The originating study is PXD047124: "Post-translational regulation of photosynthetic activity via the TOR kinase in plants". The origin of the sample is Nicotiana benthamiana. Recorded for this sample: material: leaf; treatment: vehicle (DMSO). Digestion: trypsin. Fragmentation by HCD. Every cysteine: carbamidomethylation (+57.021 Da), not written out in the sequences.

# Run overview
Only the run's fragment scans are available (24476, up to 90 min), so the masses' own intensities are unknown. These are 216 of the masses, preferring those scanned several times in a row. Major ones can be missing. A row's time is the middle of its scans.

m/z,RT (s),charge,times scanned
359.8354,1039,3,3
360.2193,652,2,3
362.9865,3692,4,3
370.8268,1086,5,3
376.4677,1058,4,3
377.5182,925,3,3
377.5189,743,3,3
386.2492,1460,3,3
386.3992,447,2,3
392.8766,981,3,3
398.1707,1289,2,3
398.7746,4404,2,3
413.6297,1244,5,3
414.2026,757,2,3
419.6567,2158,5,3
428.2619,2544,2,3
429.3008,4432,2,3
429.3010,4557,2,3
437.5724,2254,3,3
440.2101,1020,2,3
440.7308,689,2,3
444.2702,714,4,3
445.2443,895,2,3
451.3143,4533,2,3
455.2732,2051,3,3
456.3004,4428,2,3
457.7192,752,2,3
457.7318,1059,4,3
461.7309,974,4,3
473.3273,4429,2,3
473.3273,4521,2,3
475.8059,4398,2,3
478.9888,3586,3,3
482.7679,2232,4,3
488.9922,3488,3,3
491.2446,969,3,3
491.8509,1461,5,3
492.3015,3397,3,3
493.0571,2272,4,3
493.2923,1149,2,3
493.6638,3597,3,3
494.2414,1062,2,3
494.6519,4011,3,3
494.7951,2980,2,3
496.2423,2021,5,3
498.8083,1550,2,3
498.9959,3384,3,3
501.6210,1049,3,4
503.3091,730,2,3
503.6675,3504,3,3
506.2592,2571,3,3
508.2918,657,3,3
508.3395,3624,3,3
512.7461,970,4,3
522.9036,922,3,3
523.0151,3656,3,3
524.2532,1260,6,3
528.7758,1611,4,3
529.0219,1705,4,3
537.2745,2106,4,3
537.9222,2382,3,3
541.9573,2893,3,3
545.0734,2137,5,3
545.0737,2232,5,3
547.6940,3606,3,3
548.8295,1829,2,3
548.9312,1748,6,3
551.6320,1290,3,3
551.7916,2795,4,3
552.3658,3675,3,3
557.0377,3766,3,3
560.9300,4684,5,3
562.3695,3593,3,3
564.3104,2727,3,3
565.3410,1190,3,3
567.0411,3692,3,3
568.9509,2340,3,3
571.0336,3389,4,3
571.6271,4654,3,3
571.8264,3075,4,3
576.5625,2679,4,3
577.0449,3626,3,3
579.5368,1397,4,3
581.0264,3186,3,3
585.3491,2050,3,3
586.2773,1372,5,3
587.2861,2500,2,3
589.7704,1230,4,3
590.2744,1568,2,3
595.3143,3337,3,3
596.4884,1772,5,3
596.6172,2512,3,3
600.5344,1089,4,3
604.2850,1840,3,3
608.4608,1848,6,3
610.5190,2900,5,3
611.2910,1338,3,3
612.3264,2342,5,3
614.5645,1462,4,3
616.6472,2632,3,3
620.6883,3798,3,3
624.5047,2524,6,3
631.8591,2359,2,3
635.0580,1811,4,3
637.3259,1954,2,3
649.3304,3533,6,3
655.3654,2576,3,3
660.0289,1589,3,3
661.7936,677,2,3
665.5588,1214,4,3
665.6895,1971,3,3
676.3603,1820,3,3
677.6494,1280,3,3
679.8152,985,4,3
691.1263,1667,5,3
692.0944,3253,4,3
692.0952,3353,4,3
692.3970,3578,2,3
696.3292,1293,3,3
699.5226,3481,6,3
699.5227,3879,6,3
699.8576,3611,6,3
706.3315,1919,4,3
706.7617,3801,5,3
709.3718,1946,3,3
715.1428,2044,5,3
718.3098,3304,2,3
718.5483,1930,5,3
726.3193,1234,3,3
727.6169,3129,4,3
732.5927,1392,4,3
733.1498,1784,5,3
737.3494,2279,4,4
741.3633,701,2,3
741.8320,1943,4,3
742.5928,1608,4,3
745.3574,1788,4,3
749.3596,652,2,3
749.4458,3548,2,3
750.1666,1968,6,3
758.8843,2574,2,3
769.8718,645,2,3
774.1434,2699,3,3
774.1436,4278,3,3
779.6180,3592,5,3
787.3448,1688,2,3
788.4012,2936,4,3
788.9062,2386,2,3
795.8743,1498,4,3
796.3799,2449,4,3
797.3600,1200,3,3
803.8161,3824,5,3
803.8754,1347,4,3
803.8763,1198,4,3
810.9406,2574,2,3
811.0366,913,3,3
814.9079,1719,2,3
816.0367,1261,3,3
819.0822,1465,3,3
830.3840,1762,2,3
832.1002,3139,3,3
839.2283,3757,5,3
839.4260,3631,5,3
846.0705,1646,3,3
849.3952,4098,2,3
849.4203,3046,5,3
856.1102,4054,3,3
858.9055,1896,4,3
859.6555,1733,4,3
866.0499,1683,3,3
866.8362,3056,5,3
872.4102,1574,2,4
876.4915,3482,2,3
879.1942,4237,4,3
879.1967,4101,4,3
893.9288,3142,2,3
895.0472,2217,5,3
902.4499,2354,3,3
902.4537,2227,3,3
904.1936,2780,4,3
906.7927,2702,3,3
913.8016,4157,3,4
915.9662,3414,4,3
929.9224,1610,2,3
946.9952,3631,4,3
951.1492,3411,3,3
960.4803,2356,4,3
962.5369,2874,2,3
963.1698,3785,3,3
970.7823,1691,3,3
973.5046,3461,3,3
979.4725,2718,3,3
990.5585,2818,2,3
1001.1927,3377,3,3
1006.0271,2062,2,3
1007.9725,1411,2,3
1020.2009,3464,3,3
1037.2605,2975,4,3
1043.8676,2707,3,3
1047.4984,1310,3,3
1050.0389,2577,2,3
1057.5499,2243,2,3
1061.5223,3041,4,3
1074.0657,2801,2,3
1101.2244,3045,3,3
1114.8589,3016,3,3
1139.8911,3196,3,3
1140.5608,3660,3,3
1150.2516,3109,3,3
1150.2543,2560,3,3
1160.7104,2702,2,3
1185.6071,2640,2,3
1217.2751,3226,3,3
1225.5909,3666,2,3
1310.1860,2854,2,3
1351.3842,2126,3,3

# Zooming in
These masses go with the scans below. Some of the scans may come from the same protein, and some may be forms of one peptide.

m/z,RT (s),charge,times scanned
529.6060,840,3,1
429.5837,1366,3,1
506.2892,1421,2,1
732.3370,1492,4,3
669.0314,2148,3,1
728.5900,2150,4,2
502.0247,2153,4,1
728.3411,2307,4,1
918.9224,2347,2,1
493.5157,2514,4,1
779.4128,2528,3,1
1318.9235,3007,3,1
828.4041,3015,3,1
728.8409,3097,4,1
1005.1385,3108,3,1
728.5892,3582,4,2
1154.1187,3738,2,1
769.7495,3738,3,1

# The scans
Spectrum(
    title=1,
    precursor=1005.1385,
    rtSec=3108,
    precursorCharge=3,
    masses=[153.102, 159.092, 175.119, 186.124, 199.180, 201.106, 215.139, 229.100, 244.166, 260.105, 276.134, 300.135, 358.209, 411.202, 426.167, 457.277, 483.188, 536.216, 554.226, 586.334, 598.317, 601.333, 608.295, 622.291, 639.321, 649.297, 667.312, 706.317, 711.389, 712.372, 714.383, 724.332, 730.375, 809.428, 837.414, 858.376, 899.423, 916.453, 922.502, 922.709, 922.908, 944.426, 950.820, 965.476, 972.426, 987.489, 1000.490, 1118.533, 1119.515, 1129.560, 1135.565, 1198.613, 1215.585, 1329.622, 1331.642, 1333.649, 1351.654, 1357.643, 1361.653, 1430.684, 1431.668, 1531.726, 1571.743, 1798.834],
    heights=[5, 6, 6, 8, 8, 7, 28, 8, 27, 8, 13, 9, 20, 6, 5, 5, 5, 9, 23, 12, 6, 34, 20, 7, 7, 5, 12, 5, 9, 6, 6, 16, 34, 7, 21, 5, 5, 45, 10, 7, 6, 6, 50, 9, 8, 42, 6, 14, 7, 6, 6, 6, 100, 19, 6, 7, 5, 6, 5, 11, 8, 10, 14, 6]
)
Ranking: {"AGFYDIGIGAGLESMTTNPMAWEGSVNPK": "99%"}
Assignments: 244.17 [y_2], 358.21 [y_3], 457.28 [y_4], 601.33 [y_6], 730.38 [y_7], 916.45 [y_8], 987.49 [y_9], 1118.53 [y_10], 1215.59 [y_11], 608.30 [y_11(2+)], 1329.62 [y_12], 1430.68 [y_13], 1531.73 [y_14], 276.13 [b_3], 554.23 [b_5], 667.31 [b_6], 724.33 [b_7], 837.41 [b_8], 965.48 [b_10], 1351.65 [b_14], 1798.83 [b_18], 899.42 [y_8-17], 536.22 [b_5-18], 649.30 [b_6-18], 706.32 [b_7-18], 1333.65 [b_14-18], 201.11 [internal PM-28], 229.10 [internal PM], 300.14 [internal PMA], 426.17 [internal FYD], 483.19 [internal GFYD], 159.09 [imm(W)]

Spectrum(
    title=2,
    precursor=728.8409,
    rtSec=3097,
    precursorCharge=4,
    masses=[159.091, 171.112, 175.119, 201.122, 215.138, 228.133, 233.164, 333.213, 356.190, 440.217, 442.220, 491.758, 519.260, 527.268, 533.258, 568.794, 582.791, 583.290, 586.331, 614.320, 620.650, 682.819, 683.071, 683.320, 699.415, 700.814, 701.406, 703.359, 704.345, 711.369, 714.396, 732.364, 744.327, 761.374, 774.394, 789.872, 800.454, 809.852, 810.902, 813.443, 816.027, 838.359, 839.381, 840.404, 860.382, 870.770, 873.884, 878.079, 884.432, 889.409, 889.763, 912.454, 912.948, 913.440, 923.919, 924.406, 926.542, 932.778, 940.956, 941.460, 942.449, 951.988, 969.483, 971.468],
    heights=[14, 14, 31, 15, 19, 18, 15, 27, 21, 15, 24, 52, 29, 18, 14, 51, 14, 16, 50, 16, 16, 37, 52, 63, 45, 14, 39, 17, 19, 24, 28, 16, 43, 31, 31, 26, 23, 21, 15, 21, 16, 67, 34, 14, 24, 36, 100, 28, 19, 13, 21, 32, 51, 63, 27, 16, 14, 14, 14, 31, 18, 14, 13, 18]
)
Ranking: no confident match

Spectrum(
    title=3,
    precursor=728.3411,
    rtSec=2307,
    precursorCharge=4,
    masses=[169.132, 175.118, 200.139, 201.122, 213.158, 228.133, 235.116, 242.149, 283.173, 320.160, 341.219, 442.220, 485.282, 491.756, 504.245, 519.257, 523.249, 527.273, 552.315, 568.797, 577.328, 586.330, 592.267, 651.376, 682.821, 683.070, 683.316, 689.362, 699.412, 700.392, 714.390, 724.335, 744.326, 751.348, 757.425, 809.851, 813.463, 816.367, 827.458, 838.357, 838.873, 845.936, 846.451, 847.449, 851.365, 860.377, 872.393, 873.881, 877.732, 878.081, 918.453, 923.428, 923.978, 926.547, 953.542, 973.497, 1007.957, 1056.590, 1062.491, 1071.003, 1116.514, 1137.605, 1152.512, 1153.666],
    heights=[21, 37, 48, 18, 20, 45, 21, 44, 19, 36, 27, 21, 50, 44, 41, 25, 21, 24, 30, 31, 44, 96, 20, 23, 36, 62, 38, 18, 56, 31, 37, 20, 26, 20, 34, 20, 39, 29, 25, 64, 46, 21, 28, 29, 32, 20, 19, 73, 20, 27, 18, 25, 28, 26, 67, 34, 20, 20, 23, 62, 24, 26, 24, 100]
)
Ranking: unassigned

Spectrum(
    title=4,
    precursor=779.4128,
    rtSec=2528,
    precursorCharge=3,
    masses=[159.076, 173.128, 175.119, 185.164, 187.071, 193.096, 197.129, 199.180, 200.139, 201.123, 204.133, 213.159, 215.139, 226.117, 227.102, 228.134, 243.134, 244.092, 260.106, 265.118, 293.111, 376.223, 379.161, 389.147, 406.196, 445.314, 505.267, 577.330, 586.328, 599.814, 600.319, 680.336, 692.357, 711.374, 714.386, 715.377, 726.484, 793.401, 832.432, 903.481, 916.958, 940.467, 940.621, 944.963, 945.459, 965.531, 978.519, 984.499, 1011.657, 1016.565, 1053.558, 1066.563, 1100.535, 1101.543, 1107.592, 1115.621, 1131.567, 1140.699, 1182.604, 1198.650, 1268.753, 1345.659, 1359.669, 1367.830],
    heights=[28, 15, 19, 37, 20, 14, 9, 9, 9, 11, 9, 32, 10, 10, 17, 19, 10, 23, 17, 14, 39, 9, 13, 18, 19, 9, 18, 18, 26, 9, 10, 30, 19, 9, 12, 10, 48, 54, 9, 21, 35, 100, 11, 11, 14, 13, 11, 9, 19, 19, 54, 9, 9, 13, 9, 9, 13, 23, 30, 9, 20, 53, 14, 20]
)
Ranking: {"DAGYETMTVVQEATLPAILKGK as its M+1 isotope": "90%"}
Assignments: 204.13 [y_2], 445.31 [y_4], 726.48 [y_7], 940.62 [y_9], 1011.66 [y_10], 1140.70 [y_11], 1268.75 [y_12], 1367.83 [y_13], 187.07 [b_2], 244.09 [b_3], 1066.56 [b_20(2+)], 389.15 [b_4-18], 159.08 [a_2]

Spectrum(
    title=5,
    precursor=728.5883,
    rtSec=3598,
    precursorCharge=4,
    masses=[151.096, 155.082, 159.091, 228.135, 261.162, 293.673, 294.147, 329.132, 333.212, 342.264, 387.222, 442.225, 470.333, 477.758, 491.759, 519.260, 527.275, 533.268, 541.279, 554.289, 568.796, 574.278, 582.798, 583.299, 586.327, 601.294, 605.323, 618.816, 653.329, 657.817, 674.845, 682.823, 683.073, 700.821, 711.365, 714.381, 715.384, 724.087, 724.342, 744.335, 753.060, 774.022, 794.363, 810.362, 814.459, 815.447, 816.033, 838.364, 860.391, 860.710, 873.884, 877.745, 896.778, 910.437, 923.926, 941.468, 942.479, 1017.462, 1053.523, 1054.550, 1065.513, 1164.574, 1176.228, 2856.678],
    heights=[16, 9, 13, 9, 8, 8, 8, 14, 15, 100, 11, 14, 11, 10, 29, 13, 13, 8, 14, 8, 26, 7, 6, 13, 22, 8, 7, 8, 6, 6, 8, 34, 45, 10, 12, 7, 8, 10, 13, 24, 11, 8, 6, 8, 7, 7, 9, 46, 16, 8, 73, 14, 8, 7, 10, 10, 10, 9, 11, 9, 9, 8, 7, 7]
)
Ranking: no reliable match

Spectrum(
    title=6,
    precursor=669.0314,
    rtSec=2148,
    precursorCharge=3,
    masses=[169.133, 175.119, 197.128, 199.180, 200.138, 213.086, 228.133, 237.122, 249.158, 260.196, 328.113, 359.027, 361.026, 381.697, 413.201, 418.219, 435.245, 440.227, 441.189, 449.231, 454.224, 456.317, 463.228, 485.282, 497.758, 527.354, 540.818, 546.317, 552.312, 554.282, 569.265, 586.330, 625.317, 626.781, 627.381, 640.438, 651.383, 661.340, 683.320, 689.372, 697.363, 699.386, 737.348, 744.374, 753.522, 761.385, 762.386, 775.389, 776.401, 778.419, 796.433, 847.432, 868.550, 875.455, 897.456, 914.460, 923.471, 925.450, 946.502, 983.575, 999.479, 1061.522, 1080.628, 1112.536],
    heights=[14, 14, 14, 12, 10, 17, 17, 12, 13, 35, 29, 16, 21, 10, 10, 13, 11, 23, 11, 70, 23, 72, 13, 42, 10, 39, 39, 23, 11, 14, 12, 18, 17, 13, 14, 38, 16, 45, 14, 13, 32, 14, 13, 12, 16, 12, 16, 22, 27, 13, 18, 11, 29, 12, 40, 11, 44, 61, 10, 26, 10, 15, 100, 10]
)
Ranking: {"RGGFKDTYPDDLLAPVLK": "99%"}
Assignments: 260.20 [y_2], 456.32 [y_4], 527.35 [y_5], 640.44 [y_6], 753.52 [y_7], 868.55 [y_8], 983.58 [y_9], 1080.63 [y_10], 540.82 [y_10(2+)], 418.22 [b_4], 546.32 [b_5], 661.34 [b_6], 762.39 [b_7], 381.70 [b_7(2+)], 925.45 [b_8], 463.23 [b_8(2+)], 569.27 [b_10(2+)], 626.78 [b_11(2+)], 683.32 [b_12(2+)], 775.39 [b_14(2+)], 744.37 [b_7-18], 454.22 [b_8-18(2+)], 897.46 [a_8], 169.13 [internal PV-28], 197.13 [internal PV], 213.09 [internal PD], 328.11 [internal PDD], 554.28 [internal PDDLL], 625.32 [internal PDDLLA]

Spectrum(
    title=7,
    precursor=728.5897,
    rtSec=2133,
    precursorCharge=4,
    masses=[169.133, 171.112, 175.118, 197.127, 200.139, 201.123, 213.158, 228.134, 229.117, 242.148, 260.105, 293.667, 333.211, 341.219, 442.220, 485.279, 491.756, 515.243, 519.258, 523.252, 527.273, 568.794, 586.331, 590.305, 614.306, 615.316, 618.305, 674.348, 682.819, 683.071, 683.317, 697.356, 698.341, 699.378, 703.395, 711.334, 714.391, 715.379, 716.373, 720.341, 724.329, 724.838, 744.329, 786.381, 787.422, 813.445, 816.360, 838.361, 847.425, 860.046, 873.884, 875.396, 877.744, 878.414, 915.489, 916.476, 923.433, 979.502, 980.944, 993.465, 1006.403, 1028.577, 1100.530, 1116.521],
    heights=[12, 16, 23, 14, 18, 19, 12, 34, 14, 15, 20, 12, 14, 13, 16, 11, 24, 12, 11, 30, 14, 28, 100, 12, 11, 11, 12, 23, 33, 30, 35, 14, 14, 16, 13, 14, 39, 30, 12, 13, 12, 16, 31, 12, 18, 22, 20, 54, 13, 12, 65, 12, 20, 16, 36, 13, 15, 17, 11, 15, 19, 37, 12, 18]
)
Ranking: no confident match

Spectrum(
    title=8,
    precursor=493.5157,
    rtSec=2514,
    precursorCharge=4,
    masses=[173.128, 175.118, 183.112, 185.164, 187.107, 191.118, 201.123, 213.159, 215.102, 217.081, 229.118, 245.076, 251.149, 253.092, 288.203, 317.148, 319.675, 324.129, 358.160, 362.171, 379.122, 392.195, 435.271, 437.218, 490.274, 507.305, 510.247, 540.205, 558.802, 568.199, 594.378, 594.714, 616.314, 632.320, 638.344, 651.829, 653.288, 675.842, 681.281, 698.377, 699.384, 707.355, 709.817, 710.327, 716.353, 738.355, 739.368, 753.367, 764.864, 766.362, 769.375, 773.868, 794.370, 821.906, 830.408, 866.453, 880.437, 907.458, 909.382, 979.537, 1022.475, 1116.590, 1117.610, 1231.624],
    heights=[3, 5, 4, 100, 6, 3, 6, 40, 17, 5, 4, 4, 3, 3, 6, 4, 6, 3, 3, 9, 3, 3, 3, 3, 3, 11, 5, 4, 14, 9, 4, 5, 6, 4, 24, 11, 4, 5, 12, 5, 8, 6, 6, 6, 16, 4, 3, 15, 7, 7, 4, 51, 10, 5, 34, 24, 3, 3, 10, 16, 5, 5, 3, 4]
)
Ranking: {"VLVLDEADHLLDMGFRK": "99%"}
Assignments: 507.31 [y_4], 638.34 [y_5], 319.68 [y_5(2+)], 753.37 [y_6], 866.45 [y_7], 979.54 [y_8], 490.27 [y_8(2+)], 1116.59 [y_9], 558.80 [y_9(2+)], 1231.62 [y_10], 616.31 [y_10(2+)], 651.83 [y_11(2+)], 716.35 [y_12(2+)], 773.87 [y_13(2+)], 830.41 [y_14(2+)], 213.16 [b_2], 707.36 [y_12-18(2+)], 764.86 [y_13-18(2+)], 185.16 [a_2], 201.12 [internal LD-28], 217.08 [internal DE-28], 229.12 [internal LD], 245.08 [internal DE], 251.15 [internal HL], 253.09 [internal DH], 324.13 [internal ADH], 358.16 [internal LDE]

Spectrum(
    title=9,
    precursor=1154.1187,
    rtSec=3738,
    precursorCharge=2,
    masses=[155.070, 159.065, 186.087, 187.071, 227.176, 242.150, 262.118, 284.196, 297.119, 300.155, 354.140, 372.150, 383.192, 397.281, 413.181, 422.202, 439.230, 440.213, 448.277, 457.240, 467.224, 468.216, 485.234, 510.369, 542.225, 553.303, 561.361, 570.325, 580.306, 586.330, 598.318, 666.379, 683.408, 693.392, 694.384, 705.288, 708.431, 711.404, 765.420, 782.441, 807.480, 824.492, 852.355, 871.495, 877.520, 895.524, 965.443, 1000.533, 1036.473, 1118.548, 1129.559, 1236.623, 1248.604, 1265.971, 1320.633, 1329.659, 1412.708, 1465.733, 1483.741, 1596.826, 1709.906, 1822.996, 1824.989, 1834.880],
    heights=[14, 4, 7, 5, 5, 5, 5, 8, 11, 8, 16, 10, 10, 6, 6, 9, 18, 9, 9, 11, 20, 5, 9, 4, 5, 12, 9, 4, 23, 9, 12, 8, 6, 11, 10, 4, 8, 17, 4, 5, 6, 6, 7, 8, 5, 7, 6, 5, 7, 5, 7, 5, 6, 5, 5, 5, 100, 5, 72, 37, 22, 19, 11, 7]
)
Ranking: {"EGQGILLLAPWEEYFLSTIK": "99%"}
Assignments: 448.28 [y_4], 561.36 [y_5], 708.43 [y_6], 871.50 [y_7], 1000.53 [y_8], 1412.71 [y_11], 1483.74 [y_12], 1596.83 [y_13], 1709.91 [y_14], 1823.00 [y_15], 187.07 [b_2], 372.15 [b_4], 485.23 [b_5], 598.32 [b_6], 711.40 [b_7], 824.49 [b_8], 895.52 [b_9], 1465.73 [y_12-18], 297.12 [b_3-18], 354.14 [b_4-18], 467.22 [b_5-18], 580.31 [b_6-18], 693.39 [b_7-18], 694.38 [b_7-17], 877.52 [b_9-18], 457.24 [a_5], 570.33 [a_6], 683.41 [a_7], 186.09 [internal GQ], 227.18 [internal IL], 284.20 [internal GIL], 397.28 [internal GILL], 413.18 [internal PWE], 542.23 [internal PWEE], 705.29 [internal PWEEY], 852.36 [internal PWEEYF]

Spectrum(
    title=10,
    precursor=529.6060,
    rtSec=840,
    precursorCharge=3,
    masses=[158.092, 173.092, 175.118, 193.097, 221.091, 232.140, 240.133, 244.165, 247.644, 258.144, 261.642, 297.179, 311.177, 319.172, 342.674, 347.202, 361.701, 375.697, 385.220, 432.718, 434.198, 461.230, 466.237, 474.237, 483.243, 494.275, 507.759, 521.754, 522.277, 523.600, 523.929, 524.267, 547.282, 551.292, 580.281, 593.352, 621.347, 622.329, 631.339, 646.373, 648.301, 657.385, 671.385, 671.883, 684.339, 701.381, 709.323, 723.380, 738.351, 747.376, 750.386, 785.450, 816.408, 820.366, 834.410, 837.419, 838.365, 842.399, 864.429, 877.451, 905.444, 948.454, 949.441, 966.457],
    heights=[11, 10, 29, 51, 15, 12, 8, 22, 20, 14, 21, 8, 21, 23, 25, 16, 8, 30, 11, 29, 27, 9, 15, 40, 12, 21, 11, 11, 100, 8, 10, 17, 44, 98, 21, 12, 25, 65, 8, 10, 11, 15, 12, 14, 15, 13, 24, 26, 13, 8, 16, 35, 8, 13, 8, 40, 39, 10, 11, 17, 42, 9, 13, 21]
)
Ranking: {"LRDHVENTAGFATR": "99%"}
Assignments: 175.12 [y_1], 347.20 [y_3], 494.28 [y_4], 551.29 [y_5], 622.33 [y_6], 723.38 [y_7], 837.42 [y_8], 966.46 [y_9], 385.22 [b_3], 522.28 [b_4], 261.64 [b_4(2+)], 621.35 [b_5], 311.18 [b_5(2+)], 750.39 [b_6], 375.70 [b_6(2+)], 864.43 [b_7], 432.72 [b_7(2+)], 483.24 [b_8(2+)], 158.09 [y_1-17], 949.44 [y_9-17], 524.27 [y_10-18(2+)], 948.45 [b_8-17], 474.24 [b_8-18(2+)], 593.35 [a_5], 523.60 [prec-18(3+)], 523.93 [prec-17(3+)], 173.09 [internal TA]

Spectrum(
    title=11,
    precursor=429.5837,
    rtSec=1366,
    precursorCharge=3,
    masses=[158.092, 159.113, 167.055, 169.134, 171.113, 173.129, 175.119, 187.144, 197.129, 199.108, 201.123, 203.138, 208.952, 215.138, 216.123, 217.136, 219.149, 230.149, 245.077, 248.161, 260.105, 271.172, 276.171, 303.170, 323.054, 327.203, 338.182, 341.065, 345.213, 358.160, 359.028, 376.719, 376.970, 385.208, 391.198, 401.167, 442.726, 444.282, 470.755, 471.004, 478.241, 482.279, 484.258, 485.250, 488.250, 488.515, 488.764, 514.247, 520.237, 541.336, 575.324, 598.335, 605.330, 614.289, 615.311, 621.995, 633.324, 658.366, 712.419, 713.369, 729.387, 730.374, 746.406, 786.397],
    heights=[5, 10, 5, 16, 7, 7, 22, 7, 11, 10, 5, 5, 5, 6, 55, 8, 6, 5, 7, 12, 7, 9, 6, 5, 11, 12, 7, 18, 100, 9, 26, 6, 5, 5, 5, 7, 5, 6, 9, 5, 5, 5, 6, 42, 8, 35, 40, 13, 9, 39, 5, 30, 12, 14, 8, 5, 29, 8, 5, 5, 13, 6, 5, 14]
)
Ranking: {"FKDEIIPVPTK": "99%"}
Assignments: 248.16 [y_2], 345.21 [y_3], 444.28 [y_4], 541.34 [y_5], 271.17 [y_5(2+)], 276.17 [b_2], 391.20 [b_3], 520.24 [b_4], 633.32 [b_5], 746.41 [b_6], 230.15 [y_2-18], 327.20 [y_3-18], 615.31 [b_5-18], 729.39 [b_6-17], 605.33 [a_5], 358.16 [internal DEI]

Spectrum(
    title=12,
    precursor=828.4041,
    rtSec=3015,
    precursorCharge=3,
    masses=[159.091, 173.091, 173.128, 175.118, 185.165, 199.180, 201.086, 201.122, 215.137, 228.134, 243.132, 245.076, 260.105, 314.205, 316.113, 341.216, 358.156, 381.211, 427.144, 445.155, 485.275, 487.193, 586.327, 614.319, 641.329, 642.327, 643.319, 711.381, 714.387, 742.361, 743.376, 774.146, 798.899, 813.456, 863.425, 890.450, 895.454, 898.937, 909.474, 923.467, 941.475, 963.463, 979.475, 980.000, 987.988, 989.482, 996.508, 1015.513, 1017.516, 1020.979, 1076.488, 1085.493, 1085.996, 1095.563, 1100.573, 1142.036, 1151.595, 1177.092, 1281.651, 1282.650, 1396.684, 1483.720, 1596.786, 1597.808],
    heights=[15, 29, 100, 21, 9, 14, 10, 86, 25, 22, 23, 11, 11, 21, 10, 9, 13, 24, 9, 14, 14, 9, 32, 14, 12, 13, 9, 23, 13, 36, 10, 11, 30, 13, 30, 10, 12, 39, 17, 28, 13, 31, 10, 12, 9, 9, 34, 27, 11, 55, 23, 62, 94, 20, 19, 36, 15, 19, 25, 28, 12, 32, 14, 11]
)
Ranking: {"SLIEDEAELSDWVSGLRSDSFK": "99%"}
Assignments: 381.21 [y_3], 909.47 [y_8], 996.51 [y_9], 1095.56 [y_10], 1281.65 [y_11], 641.33 [y_11(2+)], 1396.68 [y_12], 1483.72 [y_13], 742.36 [y_13(2+)], 1596.79 [y_14], 798.90 [y_14(2+)], 863.43 [y_15(2+)], 898.94 [y_16(2+)], 963.46 [y_17(2+)], 1020.98 [y_18(2+)], 1085.49 [y_19(2+)], 1142.04 [y_20(2+)], 201.12 [b_2], 314.21 [b_3], 979.48 [y_9-17], 1076.49 [y_19-18(2+)], 173.13 [a_2], 173.09 [internal EA-28], 201.09 [internal EA], 215.14 [internal IE-28], 243.13 [internal IE], 245.08 [internal ED], 316.11 [internal DEA], 358.16 [internal IED], 445.16 [internal EDEA], 159.09 [imm(W)], 1086.00 [y_19(2+) 13C], 1282.65 [y_11 13C]

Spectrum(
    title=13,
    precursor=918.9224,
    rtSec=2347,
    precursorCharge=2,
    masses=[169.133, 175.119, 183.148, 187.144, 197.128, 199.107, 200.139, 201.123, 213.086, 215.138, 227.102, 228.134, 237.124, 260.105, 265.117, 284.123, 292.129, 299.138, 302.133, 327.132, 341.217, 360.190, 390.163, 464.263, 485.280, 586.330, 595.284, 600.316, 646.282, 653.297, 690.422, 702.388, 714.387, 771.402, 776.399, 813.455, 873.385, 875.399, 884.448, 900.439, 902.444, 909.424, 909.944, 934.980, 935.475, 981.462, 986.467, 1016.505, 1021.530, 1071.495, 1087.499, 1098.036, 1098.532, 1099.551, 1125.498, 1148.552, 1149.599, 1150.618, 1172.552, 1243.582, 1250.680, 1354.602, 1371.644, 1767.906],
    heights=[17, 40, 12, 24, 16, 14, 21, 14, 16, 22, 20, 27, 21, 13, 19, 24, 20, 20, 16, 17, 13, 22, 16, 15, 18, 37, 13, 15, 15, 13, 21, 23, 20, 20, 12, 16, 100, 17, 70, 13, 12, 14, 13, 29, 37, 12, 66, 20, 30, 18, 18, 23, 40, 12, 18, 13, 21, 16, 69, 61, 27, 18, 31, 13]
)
Ranking: {"ETAYQAWLGYYNSNR as its M+1 isotope": "99%"}
Assignments: 175.12 [y_1], 653.30 [y_5], 873.39 [y_7], 986.47 [y_8], 1172.55 [y_9], 1243.58 [y_10], 1371.64 [y_11], 302.13 [b_3], 1354.60 [y_11-17], 213.09 [b_2-18], 284.12 [b_3-18], 646.28 [b_6-18], 909.42 [prec-18(2+)]

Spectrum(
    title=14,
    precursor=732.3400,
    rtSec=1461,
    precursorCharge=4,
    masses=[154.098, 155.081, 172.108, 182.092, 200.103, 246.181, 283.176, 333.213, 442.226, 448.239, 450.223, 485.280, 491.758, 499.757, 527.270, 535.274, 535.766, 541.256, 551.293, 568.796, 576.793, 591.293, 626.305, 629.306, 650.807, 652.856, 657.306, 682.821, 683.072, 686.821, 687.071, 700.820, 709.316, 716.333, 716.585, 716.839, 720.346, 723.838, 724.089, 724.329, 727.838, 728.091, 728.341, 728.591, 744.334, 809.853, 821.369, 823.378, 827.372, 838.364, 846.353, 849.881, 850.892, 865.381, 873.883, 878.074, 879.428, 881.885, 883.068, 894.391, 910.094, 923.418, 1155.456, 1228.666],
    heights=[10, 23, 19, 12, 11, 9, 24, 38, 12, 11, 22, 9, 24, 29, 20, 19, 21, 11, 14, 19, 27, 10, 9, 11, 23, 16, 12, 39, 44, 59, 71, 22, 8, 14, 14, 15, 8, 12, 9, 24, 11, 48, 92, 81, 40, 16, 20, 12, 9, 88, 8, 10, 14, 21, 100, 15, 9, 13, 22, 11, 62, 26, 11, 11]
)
Ranking: unknown

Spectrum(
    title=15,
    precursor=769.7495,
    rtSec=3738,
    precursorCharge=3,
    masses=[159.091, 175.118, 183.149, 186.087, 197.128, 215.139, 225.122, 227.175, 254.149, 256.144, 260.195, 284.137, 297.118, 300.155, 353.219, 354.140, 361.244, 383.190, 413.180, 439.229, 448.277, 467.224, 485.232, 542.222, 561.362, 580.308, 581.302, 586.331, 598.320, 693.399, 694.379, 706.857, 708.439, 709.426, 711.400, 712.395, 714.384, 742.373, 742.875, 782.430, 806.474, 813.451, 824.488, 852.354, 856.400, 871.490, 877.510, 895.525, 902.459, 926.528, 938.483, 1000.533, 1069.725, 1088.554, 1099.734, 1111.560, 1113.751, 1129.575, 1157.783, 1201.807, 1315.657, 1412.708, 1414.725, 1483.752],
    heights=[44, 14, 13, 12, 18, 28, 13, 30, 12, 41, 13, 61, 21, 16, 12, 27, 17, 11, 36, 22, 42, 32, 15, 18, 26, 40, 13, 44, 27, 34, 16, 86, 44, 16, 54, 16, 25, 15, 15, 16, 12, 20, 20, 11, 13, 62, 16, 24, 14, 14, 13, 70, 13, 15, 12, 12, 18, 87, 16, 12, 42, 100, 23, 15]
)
Same neutral mass as scan 9, in a different charge state and at about the same time. Shared peaks include that scan's b_8, b_9, y_4, y_5, y_7, y_8, y_11 and y_12.
Ranking: {"EGQGILLLAPWEEYFLSTIK": "99%"}
Assignments: 260.20 [y_2], 361.24 [y_3], 448.28 [y_4], 561.36 [y_5], 871.49 [y_7], 1000.53 [y_8], 1129.58 [y_9], 1315.66 [y_10], 1412.71 [y_11], 706.86 [y_11(2+)], 1483.75 [y_12], 742.37 [y_12(2+)], 485.23 [b_5], 598.32 [b_6], 711.40 [b_7], 824.49 [b_8], 895.53 [b_9], 1111.56 [y_9-18], 297.12 [b_3-18], 354.14 [b_4-18], 467.22 [b_5-18], 580.31 [b_6-18], 693.40 [b_7-18], 694.38 [b_7-17], 806.47 [b_8-18], 877.51 [b_9-18], 186.09 [internal GQ], 197.13 [internal TI-18], 215.14 [internal TI], 227.18 [internal IL], 256.14 [internal PW-28], 284.14 [internal PW], 413.18 [internal PWE], 542.22 [internal PWEE], 852.35 [internal PWEEYF], 159.09 [imm(W)], 742.88 [y_12(2+) 13C]

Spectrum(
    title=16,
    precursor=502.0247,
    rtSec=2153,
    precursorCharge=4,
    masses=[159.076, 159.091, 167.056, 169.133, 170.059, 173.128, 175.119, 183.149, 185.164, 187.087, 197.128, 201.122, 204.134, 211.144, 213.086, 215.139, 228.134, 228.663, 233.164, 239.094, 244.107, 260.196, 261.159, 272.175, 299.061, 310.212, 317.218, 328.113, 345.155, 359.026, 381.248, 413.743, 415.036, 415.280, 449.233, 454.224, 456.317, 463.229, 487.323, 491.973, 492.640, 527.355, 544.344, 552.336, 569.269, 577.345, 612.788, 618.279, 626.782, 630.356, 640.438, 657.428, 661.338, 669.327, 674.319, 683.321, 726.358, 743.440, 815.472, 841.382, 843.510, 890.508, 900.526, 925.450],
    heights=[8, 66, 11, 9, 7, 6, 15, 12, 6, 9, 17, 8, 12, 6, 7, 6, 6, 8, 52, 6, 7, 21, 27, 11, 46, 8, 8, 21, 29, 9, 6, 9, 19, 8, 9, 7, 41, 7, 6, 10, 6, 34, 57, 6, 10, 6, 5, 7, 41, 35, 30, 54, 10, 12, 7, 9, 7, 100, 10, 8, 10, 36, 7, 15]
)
The same neutral mass as scan 6, in a different charge state and at about the same time. The peaks in common include that scan's b_8(2+), b_10(2+), b_11(2+), b_12(2+), y_2, y_4, y_5 and y_6.
Ranking: {"RGGFKDTYPDDLLAPVLK": "90%"}
Assignments: 260.20 [y_2], 456.32 [y_4], 228.66 [y_4(2+)], 527.36 [y_5], 640.44 [y_6], 661.34 [b_6], 925.45 [b_8], 463.23 [b_8(2+)], 569.27 [b_10(2+)], 626.78 [b_11(2+)], 683.32 [b_12(2+)], 454.22 [b_8-18(2+)], 674.32 [b_12-18(2+)], 310.21 [internal PVL], 328.11 [internal PDD], 381.25 [internal LAPV]

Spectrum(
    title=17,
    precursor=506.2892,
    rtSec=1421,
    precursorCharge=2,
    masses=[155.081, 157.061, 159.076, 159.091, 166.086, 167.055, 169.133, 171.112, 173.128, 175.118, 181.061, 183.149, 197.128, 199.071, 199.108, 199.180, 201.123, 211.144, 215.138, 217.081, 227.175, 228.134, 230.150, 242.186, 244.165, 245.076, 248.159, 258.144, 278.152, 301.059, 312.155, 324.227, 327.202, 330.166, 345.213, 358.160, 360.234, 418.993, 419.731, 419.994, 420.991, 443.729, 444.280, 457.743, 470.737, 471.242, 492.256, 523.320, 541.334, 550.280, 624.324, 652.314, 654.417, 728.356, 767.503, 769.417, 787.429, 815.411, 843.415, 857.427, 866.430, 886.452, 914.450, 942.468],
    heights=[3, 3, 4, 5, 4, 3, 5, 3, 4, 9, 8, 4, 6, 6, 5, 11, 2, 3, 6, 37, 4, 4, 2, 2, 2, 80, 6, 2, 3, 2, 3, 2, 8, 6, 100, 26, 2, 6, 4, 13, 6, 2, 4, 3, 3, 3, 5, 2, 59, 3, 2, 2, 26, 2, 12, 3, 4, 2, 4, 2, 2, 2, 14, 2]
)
Against scan 11, this peptide measures about 275.17 Da lighter. Recurring here: scan 11's y_2, y_3, y_4 and y_5. Moved by the same mass: scan 11's b_4 to 245.08 (b_2 here), b_5 to 358.16 (b_3 here), b_6 to 471.24 (b_4 here).
Ranking: {"DEIIPVPTK": "99%"}
Assignments: 248.16 [y_2], 345.21 [y_3], 444.28 [y_4], 541.33 [y_5], 654.42 [y_6], 767.50 [y_7], 245.08 [b_2], 358.16 [b_3], 471.24 [b_4], 230.15 [y_2-18], 327.20 [y_3-18], 523.32 [y_5-18], 217.08 [a_2], 330.17 [a_3], 169.13 [internal PV-28], 171.11 [internal PT-28], 183.15 [internal IP-28], 197.13 [internal PV], 199.11 [internal PT], 199.18 [internal II-28], 211.14 [internal IP], 227.18 [internal II], 324.23 [internal IIP]

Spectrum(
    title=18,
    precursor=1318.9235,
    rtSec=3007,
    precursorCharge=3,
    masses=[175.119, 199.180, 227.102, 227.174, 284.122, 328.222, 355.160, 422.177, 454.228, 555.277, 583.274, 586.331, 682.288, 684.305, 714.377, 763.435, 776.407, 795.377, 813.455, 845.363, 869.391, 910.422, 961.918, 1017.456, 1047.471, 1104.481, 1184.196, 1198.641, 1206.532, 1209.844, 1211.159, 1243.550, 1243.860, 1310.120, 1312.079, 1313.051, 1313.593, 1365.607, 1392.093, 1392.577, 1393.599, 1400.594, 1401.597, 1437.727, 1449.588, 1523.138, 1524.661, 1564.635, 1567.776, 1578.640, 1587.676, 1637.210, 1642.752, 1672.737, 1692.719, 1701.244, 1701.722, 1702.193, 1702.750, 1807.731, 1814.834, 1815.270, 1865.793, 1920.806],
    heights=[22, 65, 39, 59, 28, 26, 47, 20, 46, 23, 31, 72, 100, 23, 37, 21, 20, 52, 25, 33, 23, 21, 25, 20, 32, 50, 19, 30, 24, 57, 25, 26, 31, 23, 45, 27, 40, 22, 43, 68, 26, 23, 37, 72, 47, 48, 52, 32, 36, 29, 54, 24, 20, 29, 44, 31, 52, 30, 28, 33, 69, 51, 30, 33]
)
Ranking: {"LITPEGAVEFDCPDDVYILDQAEEMGHDLPYSCR": "99%"}
Assignments: 175.12 [y_1], 422.18 [y_3], 682.29 [y_5], 795.38 [y_6], 910.42 [y_7], 1047.47 [y_8], 1104.48 [y_9], 1564.64 [y_13], 1692.72 [y_14], 1807.73 [y_15], 1920.81 [y_16], 1017.46 [y_17(2+)], 1312.08 [y_22(2+)], 1392.09 [y_23(2+)], 1449.59 [y_24(2+)], 1523.14 [y_25(2+)], 1587.68 [y_26(2+)], 1672.74 [y_28(2+)], 1701.24 [y_29(2+)], 1209.84 [y_31(3+)], 227.17 [b_2], 328.22 [b_3], 1637.21 [b_29(2+)], 284.12 [y_4-18(2+)], 1578.64 [y_26-18(2+)], 763.44 [b_8-18], 199.18 [a_2], 227.10 [internal PE], 355.16 [internal PEGA], 454.23 [internal PEGAV], 583.27 [internal PEGAVE]

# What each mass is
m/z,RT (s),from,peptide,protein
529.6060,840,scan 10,LRDHVENTAGFATR,ATP-dependent RNA helicase (A0A1U7V4C9)
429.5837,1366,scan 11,FKDEIIPVPTK,acetyl-CoA C-acyltransferase (A0A1U7X0N9)
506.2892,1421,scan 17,DEIIPVPTK,acetyl-CoA C-acyltransferase (A0A1U7X0N9)
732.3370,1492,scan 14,unlabelled,-
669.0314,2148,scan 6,RGGFKDTYPDDLLAPVLK,acetyl-CoA C-acyltransferase (A0A1U7X0N9)
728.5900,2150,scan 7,unlabelled,-
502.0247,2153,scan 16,RGGFKDTYPDDLLAPVLK,acetyl-CoA C-acyltransferase (A0A1U7X0N9)
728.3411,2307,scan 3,unlabelled,-
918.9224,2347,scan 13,ETAYQAWLGYYNSNR as its M+1 isotope,ATP-dependent RNA helicase (A0A1U7V4C9)
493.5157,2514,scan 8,VLVLDEADHLLDMGFRK,ATP-dependent RNA helicase (A0A1U7V4C9)
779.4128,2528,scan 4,DAGYETMTVVQEATLPAILKGK as its M+1 isotope,ATP-dependent RNA helicase (A0A1U7V4C9)
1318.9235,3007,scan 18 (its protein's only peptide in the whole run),LITPEGAVEFDCPDDVYILDQAEEMGHDLPYSCR,Ferredoxin (P83526) (rests on one peptide)
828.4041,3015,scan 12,SLIEDEAELSDWVSGLRSDSFK,ATP-dependent RNA helicase (A0A1U7V4C9)
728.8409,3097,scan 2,unlabelled,-
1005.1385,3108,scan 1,AGFYDIGIGAGLESMTTNPMAWEGSVNPK,acetyl-CoA C-acyltransferase (A0A1U7X0N9)
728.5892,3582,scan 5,unlabelled,-
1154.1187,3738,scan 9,EGQGILLLAPWEEYFLSTIK,ATP-dependent RNA helicase (A0A1U7V4C9)
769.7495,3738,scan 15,EGQGILLLAPWEEYFLSTIK,ATP-dependent RNA helicase (A0A1U7V4C9)

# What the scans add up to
- Scans 1, 6, 11, 16 and 17: 4 peptides of acetyl-CoA C-acyltransferase (LOC104232816, A0A1U7X0N9, Nicotiana sylvestris). These scans cover residues 69-86, 156-184 and 236-246 of its 464 residues.
- Scans 4, 8, 9, 10, 12, 13 and 15: 6 peptides of ATP-dependent RNA helicase (LOC104209998, A0A1U7V4C9, Nicotiana sylvestris). These scans cover residues 88-109, 422-443, 544-557, 563-579, 760-779 and 812-826 of its 873 residues.